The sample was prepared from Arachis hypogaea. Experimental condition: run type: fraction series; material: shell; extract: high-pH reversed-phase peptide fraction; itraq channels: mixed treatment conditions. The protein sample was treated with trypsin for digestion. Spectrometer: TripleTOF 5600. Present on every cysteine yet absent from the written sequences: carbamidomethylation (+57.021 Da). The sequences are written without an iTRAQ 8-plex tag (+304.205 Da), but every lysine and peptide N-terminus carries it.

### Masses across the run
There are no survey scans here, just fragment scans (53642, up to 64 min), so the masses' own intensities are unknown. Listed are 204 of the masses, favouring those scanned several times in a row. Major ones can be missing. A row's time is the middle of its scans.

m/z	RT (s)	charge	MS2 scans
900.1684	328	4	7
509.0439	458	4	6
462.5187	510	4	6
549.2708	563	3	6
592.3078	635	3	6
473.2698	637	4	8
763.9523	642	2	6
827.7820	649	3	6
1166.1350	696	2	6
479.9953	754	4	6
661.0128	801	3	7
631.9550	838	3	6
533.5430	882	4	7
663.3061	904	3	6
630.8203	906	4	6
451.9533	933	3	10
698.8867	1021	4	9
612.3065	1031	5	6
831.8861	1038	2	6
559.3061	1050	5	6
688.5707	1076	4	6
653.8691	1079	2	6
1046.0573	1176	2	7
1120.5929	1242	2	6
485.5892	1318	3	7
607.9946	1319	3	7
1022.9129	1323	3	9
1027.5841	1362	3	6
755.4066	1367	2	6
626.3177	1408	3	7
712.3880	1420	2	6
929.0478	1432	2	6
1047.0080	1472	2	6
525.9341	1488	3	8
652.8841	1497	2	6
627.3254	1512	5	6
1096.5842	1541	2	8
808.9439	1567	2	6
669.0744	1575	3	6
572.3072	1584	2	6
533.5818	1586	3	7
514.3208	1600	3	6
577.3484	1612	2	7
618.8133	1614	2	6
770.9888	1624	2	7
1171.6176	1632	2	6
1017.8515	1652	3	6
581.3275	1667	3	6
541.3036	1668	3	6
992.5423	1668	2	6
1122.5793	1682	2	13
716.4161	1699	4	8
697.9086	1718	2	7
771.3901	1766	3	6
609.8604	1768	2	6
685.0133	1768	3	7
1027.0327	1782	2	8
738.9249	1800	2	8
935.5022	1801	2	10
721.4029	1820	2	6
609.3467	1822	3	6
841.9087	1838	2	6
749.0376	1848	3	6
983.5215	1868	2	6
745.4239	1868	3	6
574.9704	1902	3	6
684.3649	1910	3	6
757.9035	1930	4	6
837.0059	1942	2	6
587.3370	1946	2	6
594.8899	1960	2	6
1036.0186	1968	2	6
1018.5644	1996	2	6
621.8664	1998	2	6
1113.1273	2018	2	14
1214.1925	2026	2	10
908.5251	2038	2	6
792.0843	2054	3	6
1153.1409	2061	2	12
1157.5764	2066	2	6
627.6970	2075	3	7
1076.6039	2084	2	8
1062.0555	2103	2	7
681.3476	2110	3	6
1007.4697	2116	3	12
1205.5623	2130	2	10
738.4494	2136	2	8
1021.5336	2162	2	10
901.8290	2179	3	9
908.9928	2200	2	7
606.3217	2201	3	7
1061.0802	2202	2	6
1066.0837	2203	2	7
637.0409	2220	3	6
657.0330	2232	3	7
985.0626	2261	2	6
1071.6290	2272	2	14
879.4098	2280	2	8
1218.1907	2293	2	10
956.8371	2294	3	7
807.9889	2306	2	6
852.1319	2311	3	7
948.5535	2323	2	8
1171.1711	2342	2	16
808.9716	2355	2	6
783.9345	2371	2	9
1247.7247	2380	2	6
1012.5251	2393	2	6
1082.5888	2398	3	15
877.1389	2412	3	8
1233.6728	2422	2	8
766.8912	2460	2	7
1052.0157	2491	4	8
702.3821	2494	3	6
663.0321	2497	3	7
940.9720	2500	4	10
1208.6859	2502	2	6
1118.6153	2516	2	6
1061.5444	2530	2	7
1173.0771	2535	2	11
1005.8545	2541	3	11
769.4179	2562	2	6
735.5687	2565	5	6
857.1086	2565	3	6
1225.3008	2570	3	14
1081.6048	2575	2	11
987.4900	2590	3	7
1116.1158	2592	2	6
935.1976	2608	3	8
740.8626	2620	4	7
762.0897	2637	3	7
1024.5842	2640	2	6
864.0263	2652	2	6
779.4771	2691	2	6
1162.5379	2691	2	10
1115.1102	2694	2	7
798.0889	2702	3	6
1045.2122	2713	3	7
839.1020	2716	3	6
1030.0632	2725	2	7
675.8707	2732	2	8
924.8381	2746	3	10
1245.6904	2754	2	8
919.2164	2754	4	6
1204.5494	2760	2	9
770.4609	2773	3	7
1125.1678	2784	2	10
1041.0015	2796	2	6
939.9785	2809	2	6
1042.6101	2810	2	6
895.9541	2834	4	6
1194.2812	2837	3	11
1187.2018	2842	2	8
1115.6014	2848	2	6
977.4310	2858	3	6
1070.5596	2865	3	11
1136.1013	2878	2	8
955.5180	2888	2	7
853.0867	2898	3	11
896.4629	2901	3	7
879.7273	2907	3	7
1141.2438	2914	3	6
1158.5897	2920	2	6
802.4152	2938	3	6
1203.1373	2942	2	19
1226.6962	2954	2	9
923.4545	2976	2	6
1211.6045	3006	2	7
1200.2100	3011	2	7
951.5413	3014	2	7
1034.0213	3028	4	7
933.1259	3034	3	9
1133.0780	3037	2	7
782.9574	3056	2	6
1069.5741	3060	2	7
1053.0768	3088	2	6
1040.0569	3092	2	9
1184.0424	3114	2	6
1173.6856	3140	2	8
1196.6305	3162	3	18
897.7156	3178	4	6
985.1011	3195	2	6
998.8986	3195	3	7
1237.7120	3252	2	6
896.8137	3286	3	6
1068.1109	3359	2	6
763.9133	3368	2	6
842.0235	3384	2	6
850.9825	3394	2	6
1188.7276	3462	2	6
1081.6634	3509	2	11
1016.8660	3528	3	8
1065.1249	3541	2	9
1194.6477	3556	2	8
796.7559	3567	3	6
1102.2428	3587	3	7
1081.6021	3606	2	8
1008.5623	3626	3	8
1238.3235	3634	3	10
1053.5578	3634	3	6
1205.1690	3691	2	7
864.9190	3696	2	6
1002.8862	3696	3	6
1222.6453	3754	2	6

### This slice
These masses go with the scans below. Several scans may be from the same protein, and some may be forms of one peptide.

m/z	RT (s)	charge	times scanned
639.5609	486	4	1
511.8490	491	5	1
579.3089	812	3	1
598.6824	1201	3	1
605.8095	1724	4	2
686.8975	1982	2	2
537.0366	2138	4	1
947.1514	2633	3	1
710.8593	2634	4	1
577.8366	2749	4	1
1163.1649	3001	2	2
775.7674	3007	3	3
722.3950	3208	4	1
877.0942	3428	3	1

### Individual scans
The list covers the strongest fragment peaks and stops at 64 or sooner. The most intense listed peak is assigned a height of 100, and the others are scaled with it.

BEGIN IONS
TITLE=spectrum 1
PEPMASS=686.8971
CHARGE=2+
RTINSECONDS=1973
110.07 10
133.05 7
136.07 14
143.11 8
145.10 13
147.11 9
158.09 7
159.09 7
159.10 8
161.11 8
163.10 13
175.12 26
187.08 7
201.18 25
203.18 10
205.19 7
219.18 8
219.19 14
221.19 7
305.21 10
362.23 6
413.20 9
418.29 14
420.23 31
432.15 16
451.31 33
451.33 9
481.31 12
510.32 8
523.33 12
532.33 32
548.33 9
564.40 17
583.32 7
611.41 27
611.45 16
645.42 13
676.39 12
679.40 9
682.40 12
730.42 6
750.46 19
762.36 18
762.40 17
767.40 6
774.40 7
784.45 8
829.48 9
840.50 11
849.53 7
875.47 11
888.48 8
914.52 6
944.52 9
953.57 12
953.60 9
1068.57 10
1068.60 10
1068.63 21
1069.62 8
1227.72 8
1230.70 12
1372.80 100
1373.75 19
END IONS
Interpretation: DLNDLPLLR (prob. 0.99)
Explained peaks: 175.12 [y1]; 611.41 [y5]; 840.50 [y7]; 953.57 [y8]; 420.23 [b1]; 762.40 [b4]; 875.47 [b5]; 158.09 [y1-NH3]; 481.31 [y4-NH3]; 1068.60 [b7-NH3]; 1372.80 [precursor]; 305.21 [cleaved tag]

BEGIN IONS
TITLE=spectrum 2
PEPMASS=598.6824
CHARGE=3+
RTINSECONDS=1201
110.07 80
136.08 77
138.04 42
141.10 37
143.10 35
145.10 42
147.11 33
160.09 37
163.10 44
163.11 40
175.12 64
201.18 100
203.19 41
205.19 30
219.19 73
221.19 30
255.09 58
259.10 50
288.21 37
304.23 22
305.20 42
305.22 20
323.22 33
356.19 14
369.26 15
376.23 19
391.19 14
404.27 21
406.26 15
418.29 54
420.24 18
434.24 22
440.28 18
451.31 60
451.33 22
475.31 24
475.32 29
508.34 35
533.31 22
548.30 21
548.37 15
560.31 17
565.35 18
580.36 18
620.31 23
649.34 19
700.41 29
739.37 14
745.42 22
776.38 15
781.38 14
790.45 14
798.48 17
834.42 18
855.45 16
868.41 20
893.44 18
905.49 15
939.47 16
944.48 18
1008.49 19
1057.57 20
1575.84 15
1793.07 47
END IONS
Interpretation: KLEDAVNAAVR (prob. 0.90)
Explained peaks: 175.12 [y1]; 700.41 [y7]; 944.48 [y9]; 1057.57 [y10]; 369.26 [b1++]

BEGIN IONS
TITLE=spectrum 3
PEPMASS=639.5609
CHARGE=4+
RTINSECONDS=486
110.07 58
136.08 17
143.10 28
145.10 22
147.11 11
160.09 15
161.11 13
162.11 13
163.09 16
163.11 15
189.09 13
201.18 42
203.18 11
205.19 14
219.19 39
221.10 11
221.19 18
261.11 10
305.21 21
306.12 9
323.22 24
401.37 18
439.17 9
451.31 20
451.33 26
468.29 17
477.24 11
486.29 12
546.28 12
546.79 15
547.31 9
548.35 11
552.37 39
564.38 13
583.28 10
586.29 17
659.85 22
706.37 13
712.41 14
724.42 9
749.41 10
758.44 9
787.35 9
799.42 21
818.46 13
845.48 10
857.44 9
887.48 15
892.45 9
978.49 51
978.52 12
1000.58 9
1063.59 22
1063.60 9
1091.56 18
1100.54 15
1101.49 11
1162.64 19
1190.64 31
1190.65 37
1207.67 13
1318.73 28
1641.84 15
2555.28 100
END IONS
Interpretation: LRDECIVQHGEDSCTK (prob. 0.99)
Explained peaks: 552.37 [y2]; 712.41 [y3]; 799.42 [y4]; 1100.54 [y7]; 818.46 [b4]; 978.49 [b5]; 1190.65 [b7]; 1318.73 [b8]; 659.85 [b8++]; 1641.84 [b11]; 586.29 [b12+++]; 2555.28 [precursor]; 110.07 [imm. H]

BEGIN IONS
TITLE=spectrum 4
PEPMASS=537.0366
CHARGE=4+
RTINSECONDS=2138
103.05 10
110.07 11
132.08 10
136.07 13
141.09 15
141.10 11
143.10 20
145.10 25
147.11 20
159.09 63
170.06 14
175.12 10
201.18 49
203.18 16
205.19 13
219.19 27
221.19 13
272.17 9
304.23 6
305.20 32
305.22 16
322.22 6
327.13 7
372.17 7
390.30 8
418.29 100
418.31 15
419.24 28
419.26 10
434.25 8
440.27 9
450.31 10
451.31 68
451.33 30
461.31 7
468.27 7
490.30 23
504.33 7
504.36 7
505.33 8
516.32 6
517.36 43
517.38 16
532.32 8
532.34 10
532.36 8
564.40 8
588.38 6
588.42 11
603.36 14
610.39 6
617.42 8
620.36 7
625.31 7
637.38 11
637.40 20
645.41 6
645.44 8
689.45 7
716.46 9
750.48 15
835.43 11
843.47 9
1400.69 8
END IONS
Interpretation: LVATGGGDDTGFLWK (prob. 0.60)
Explained peaks: 451.33 [y1]; 637.40 [y2]; 750.48 [y3]; 418.29 [b1]; 517.36 [b2]; 689.45 [b4]; 620.36 [y2-NH3]; 390.30 [a1]; 159.09 [imm. W]

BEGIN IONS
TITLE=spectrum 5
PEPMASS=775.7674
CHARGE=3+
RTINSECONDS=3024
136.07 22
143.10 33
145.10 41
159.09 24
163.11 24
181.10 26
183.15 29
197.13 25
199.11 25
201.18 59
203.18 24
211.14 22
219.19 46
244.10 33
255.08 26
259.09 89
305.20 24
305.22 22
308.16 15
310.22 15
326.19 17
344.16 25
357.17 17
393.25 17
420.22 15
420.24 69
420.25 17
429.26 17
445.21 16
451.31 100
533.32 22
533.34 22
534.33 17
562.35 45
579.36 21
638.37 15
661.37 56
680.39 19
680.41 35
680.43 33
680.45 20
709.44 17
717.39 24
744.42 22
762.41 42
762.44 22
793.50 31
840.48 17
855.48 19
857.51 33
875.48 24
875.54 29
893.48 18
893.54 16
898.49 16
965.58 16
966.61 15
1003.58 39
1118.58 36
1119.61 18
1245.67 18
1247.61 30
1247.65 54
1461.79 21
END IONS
Interpretation: DIQTLQDELTAITQK (prob. 0.99)
Explained peaks: 451.31 [y1]; 680.43 [y3]; 793.50 [y4]; 965.58 [y6]; 420.24 [b1]; 533.32 [b2]; 661.37 [b3]; 762.44 [b4]; 1003.58 [b6]; 1118.58 [b7]; 1247.65 [b8]; 1461.79 [b10]; 562.35 [y2-NH3]; 717.39 [y10-NH3++]; 744.42 [b4-H2O]; 857.51 [b5-H2O]

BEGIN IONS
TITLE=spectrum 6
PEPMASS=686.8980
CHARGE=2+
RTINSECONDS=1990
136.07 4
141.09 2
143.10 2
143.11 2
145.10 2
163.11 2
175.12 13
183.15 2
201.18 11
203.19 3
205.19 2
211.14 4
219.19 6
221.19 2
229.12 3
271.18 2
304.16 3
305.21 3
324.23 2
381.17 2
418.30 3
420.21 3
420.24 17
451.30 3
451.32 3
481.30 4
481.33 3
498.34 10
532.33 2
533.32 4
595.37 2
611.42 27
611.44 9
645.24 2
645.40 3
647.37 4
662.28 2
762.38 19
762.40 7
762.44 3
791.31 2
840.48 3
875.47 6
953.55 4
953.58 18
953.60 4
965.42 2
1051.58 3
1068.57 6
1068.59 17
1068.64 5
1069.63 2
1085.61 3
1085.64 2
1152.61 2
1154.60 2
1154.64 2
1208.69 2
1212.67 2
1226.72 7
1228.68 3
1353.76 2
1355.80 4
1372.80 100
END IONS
Same precursor as scan 1 and at about the same time. Shared peaks include that scan's b1, b4, b5, y1, y5 and y8.
Interpretation: DLNDLPLLR (prob. 0.99)
Explained peaks: 175.12 [y1]; 498.34 [y4]; 611.42 [y5]; 953.58 [y8]; 420.24 [b1]; 533.32 [b2]; 647.37 [b3]; 762.40 [b4]; 875.47 [b5]; 1085.61 [b7]; 481.30 [y4-NH3]; 1068.59 [b7-NH3]; 1372.80 [precursor]; 305.21 [cleaved tag]

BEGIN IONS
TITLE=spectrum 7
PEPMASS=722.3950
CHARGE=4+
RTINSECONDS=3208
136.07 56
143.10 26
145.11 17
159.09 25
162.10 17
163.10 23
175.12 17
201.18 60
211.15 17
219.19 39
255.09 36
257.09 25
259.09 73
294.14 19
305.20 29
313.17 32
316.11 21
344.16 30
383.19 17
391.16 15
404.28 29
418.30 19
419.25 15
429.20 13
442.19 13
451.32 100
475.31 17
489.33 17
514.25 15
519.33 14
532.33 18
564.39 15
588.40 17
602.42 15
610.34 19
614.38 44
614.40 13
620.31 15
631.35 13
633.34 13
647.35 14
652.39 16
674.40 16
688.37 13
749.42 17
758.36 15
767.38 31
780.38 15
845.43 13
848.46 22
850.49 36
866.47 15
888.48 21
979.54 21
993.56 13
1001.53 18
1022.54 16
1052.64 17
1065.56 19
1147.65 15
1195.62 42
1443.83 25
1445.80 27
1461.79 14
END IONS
Interpretation: VALFDSSGNPVAILNDIEIYK (prob. 0.90)
Explained peaks: 451.32 [y1]; 614.38 [y2]; 404.28 [b1]; 475.31 [b2]; 588.40 [b3]; 850.49 [b5]; 1195.62 [b9]; 136.07 [imm. Y]

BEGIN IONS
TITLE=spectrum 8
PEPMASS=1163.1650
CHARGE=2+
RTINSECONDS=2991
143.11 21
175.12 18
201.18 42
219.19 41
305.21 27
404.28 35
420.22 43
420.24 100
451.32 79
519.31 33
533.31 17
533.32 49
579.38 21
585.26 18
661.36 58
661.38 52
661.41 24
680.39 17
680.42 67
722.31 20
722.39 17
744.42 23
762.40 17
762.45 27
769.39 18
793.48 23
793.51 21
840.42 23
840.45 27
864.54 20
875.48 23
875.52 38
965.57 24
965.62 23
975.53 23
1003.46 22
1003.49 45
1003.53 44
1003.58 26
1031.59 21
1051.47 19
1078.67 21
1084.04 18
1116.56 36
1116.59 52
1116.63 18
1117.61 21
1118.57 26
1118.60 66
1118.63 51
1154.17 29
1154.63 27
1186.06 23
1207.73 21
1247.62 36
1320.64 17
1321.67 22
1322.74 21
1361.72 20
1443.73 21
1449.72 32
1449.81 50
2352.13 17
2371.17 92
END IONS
Same neutral mass as scan 5, at another charge. Recurring here: that scan's b1, b2, b3, b6, b7, y1, y3 and y4.
Interpretation: DIQTLQDELTAITQK (prob. 0.99)
Explained peaks: 451.32 [y1]; 579.38 [y2]; 680.42 [y3]; 793.51 [y4]; 864.54 [y5]; 1078.67 [y7]; 1207.73 [y8]; 1322.74 [y9]; 420.24 [b1]; 533.32 [b2]; 661.38 [b3]; 875.52 [b5]; 1003.58 [b6]; 1118.60 [b7]; 1247.62 [b8]; 744.42 [b4-H2O]; 1443.73 [b10-H2O]; 1154.17 [precursor-H2O++]; 1154.63 [precursor-NH3++]; 305.21 [cleaved tag]
Apparently also in the isolation window: VDSYAYLPPNFEHSIESDSPATIVVFER (3+), giving 175.12 [y1]; 519.31 [b2]; 840.45 [b5]; 1031.59 [y9]; 1116.59 [b7]; 1118.63 [y10]; 1449.72 [y13]; 2371.17 [y21]

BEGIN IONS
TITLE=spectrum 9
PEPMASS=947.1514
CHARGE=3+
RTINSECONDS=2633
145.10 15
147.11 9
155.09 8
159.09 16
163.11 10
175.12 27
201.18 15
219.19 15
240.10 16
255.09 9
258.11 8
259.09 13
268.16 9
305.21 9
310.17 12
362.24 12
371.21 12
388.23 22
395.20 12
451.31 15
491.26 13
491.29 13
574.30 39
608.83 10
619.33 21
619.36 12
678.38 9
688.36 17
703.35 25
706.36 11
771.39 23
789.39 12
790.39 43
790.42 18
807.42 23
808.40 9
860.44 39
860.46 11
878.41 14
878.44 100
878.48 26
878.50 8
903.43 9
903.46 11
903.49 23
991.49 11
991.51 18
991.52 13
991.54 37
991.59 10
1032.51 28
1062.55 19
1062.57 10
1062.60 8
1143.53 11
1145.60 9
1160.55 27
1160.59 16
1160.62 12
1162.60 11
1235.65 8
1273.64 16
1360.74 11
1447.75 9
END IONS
Interpretation: GEQSTALATATGSSLQELSEWNVR (prob. 0.99)
Explained peaks: 175.12 [y1]; 388.23 [y3]; 574.30 [y4]; 703.35 [y5]; 790.39 [y6]; 903.46 [y7]; 1032.51 [y8]; 1160.55 [y9]; 1273.64 [y10]; 362.24 [b1]; 491.29 [b2]; 619.33 [b3]; 706.36 [b4]; 807.42 [b5]; 878.44 [b6]; 991.54 [b7]; 1062.57 [b8]; 371.21 [y3-NH3]; 1143.53 [y9-NH3]; 688.36 [b4-H2O]; 860.44 [b6-H2O]; 1145.60 [b9-H2O]; 240.10 [int. EQ-H2O]; 258.11 [int. EQ]; 159.09 [imm. W]

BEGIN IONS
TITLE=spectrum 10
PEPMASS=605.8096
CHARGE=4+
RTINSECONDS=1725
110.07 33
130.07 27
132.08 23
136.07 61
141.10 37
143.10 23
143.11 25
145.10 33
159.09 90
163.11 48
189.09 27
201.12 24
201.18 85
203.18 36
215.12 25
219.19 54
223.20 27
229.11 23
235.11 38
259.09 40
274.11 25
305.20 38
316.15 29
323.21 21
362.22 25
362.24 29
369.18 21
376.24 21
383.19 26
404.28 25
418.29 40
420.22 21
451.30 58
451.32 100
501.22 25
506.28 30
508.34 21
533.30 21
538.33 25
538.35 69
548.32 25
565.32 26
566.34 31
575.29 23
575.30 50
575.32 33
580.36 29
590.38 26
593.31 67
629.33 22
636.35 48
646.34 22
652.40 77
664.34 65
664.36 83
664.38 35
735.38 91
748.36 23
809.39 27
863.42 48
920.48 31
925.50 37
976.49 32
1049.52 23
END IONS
Interpretation: GSGSAAQGEVSFLSWNSK (prob. 0.99)
Explained peaks: 451.32 [y1]; 538.35 [y2]; 652.40 [y3]; 925.50 [y5]; 362.24 [b1]; 506.28 [b3]; 593.31 [b4]; 664.36 [b5]; 735.38 [b6]; 920.48 [b8]; 1049.52 [b9]; 575.30 [b4-H2O]; 646.34 [b5-H2O]; 316.15 [int. EVS]; 159.09 [imm. W]

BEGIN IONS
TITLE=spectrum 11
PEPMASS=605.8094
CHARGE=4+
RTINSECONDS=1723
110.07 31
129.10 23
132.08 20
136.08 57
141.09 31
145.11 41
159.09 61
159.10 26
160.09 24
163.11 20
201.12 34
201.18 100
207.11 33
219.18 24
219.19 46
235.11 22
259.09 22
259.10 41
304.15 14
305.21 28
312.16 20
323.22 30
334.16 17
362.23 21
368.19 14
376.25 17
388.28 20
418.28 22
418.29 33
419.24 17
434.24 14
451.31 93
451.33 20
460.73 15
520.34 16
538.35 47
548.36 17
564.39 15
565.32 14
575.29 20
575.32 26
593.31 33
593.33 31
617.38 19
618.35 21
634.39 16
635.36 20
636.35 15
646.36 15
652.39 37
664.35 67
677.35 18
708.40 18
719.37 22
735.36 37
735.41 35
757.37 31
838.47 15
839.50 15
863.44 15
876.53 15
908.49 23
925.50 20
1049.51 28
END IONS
The same precursor as scan 10 and at about the same time. The peaks in common include that scan's b1, b5, b9, y1, y2, y3 and y5.
Interpretation: GSGSAAQGEVSFLSWNSK (prob. 0.99)
Explained peaks: 451.31 [y1]; 538.35 [y2]; 652.39 [y3]; 838.47 [y4]; 925.50 [y5]; 362.23 [b1]; 593.33 [b4]; 664.35 [b5]; 863.44 [b7]; 1049.51 [b9]; 520.34 [y2-H2O]; 634.39 [y3-H2O]; 635.36 [y3-NH3]; 908.49 [y5-NH3]; 575.32 [b4-H2O]; 565.32 [a4]; 159.09 [imm. W]

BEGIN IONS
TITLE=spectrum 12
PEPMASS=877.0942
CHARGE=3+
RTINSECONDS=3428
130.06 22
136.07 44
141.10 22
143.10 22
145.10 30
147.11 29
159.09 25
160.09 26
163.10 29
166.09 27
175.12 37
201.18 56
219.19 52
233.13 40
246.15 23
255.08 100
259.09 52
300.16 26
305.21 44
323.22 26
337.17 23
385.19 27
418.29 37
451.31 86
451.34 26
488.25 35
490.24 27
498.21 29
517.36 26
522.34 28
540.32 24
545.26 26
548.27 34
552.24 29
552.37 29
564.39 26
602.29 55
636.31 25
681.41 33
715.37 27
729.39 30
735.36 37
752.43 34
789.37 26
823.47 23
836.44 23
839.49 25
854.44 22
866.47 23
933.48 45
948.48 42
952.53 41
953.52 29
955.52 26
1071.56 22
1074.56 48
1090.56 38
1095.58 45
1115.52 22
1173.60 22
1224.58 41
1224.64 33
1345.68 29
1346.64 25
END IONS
Interpretation: no confident match

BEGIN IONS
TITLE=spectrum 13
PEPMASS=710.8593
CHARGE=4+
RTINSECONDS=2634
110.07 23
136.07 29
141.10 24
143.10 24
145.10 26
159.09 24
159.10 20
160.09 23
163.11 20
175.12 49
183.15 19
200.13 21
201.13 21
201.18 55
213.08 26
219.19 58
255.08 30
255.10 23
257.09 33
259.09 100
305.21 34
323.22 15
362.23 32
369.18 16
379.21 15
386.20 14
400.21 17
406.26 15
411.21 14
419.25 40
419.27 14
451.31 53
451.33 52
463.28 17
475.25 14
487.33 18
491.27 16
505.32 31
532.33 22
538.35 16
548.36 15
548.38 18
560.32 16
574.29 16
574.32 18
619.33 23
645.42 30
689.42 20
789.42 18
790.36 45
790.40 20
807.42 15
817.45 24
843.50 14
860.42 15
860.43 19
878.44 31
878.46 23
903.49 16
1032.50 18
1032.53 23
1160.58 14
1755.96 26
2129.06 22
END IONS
Interpretation: GEQSTALATATGSSLQELSEWNVR via the M+1 peak (prob. 0.90)
Explained peaks: 175.12 [y1]; 574.32 [y4]; 790.40 [y6]; 1032.50 [y8]; 1160.58 [y9]; 362.23 [b1]; 491.27 [b2]; 619.33 [b3]; 807.42 [b5]; 878.46 [b6]; 860.43 [b6-H2O]; 463.28 [a2]; 305.21 [cleaved tag]

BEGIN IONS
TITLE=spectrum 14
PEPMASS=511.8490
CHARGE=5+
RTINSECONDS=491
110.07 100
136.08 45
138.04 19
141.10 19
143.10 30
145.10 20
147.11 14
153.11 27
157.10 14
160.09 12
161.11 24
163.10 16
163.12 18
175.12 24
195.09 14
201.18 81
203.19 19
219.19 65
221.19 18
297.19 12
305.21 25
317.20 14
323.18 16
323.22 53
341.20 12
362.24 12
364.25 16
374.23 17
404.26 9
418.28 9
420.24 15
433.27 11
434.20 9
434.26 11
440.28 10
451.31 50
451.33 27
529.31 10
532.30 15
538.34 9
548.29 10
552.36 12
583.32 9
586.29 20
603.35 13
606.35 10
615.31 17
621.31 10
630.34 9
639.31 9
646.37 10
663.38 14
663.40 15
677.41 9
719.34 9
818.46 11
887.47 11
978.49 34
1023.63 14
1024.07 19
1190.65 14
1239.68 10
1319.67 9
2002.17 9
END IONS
The same neutral mass as scan 3, at another charge and at about the same time. The peaks in common include scan 3's b4, b5, b7, b12+++ and y2.
Interpretation: LRDECIVQHGEDSCTK (prob. 0.90)
Explained peaks: 451.31 [y1]; 552.36 [y2]; 818.46 [b4]; 978.49 [b5]; 1190.65 [b7]; 586.29 [b12+++]; 615.31 [b13+++]; 110.07 [imm. H]

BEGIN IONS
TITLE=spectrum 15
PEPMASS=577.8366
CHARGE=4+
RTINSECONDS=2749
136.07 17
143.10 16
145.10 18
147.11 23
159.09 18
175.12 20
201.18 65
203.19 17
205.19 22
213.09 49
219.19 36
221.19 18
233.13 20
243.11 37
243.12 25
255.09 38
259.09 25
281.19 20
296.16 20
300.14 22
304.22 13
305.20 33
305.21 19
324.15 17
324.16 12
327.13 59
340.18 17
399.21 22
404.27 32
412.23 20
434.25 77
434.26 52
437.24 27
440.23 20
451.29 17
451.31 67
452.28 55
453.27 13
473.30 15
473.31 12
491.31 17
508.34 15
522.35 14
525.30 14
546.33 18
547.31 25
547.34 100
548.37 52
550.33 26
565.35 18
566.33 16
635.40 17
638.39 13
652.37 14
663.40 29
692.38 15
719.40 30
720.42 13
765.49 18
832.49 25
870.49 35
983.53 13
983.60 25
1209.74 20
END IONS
Interpretation: VSPMLPVPAFTVISGGK (prob. 0.90)
Explained peaks: 451.31 [y1]; 508.34 [y2]; 565.35 [y3]; 765.49 [y5]; 491.31 [b2]; 719.40 [b4]; 832.49 [b5]; 473.30 [b2-H2O]; 305.21 [cleaved tag]

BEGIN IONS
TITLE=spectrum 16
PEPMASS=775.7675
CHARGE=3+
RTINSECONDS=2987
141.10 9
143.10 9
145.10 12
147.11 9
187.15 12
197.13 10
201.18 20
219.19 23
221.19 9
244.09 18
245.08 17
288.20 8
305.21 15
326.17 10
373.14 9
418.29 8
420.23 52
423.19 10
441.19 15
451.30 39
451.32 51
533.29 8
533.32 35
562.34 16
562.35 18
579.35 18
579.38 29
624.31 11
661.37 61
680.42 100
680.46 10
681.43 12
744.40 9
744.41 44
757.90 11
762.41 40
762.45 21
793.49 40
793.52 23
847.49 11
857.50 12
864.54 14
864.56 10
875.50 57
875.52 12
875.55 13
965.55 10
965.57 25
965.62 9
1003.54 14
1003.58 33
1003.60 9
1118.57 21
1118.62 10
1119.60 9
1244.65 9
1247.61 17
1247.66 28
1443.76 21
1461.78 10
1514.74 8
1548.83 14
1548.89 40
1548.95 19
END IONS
The same precursor as scan 5. The peaks in common include that scan's b1, b2, b3, b6, b8, b10, y1 and y3.
Interpretation: DIQTLQDELTAITQK (prob. 0.99)
Explained peaks: 451.32 [y1]; 579.38 [y2]; 680.42 [y3]; 793.52 [y4]; 864.54 [y5]; 420.23 [b1]; 533.32 [b2]; 661.37 [b3]; 875.52 [b5]; 1003.58 [b6]; 1118.62 [b7]; 1247.66 [b8]; 1461.78 [b10]; 562.35 [y2-NH3]; 744.41 [b4-H2O]; 857.50 [b5-H2O]; 1443.76 [b10-H2O]; 244.09 [int. QD]; 245.08 [int. DE]

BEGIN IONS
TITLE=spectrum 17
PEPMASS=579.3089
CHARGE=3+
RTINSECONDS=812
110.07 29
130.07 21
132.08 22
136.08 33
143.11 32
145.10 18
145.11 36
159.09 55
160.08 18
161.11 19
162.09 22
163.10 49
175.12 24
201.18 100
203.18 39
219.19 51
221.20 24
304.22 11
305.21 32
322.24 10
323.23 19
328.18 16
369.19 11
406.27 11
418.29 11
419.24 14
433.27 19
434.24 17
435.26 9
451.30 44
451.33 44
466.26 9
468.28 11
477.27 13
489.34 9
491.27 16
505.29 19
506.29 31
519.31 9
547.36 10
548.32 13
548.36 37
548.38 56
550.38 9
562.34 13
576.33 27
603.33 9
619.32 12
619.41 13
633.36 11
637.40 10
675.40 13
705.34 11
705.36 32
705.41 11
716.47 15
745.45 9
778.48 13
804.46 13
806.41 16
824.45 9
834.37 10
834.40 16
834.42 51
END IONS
Interpretation: EAAEEWPAPK (prob. 0.99)
Explained peaks: 548.38 [y2]; 619.41 [y3]; 716.47 [y4]; 505.29 [b2]; 576.33 [b3]; 705.36 [b4]; 834.42 [b5]; 159.09 [imm. W]

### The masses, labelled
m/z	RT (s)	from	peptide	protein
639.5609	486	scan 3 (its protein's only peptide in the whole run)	LRDECIVQHGEDSCTK	Cytochrome c oxidase copper chaperone (A0A445BZB6) (rests on one peptide)
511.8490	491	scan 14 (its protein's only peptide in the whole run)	LRDECIVQHGEDSCTK	Cytochrome c oxidase copper chaperone (A0A445BZB6) (rests on one peptide)
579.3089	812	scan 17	EAAEEWPAPK	Proton pump-interactor (A0A444Y454)
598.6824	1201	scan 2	KLEDAVNAAVR	phosphopyruvate hydratase (A0A445C2U0)
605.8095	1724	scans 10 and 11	GSGSAAQGEVSFLSWNSK	Sec16 Sec23-binding domain-containing protein (A0A445E1Z9)
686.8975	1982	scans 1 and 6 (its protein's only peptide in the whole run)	DLNDLPLLR	AIG1-type G domain-containing protein (A0A445DRX5) (rests on one peptide)
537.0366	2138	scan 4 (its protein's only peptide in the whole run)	LVATGGGDDTGFLWK (uncertain)	Uncharacterized protein (A0A445DTA5), if the peptide is right (rests on one peptide)
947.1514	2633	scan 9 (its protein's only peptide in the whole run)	GEQSTALATATGSSLQELSEWNVR	Uric acid degradation bifunctional protein TTL (A0A6B9V524) (rests on one peptide)
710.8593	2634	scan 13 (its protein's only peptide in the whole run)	GEQSTALATATGSSLQELSEWNVR via the M+1 peak	Uric acid degradation bifunctional protein TTL (A0A6B9V524) (rests on one peptide)
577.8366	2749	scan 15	VSPMLPVPAFTVISGGK	phosphopyruvate hydratase (A0A445C2U0)
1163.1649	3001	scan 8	DIQTLQDELTAITQK	Proton pump-interactor (A0A444Y454)
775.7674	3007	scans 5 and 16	DIQTLQDELTAITQK	Proton pump-interactor (A0A444Y454)
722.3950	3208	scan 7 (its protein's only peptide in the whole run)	VALFDSSGNPVAILNDIEIYK	sulfate adenylyltransferase (A0A445BFS0) (rests on one peptide)
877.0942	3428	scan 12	unlabelled	-

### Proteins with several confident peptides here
- Scans 2 and 15: 2 peptides of phosphopyruvate hydratase (Ahy_A07g031090, A0A445C2U0). These scans cover residues 15-25 and 203-219 of its 500 residues.
- Scans 5, 8, 16 and 17: 2 peptides of Proton pump-interactor (Ahy_B08g092608, A0A444Y454). These scans cover residues 67-76 and 309-323 of its 654 residues.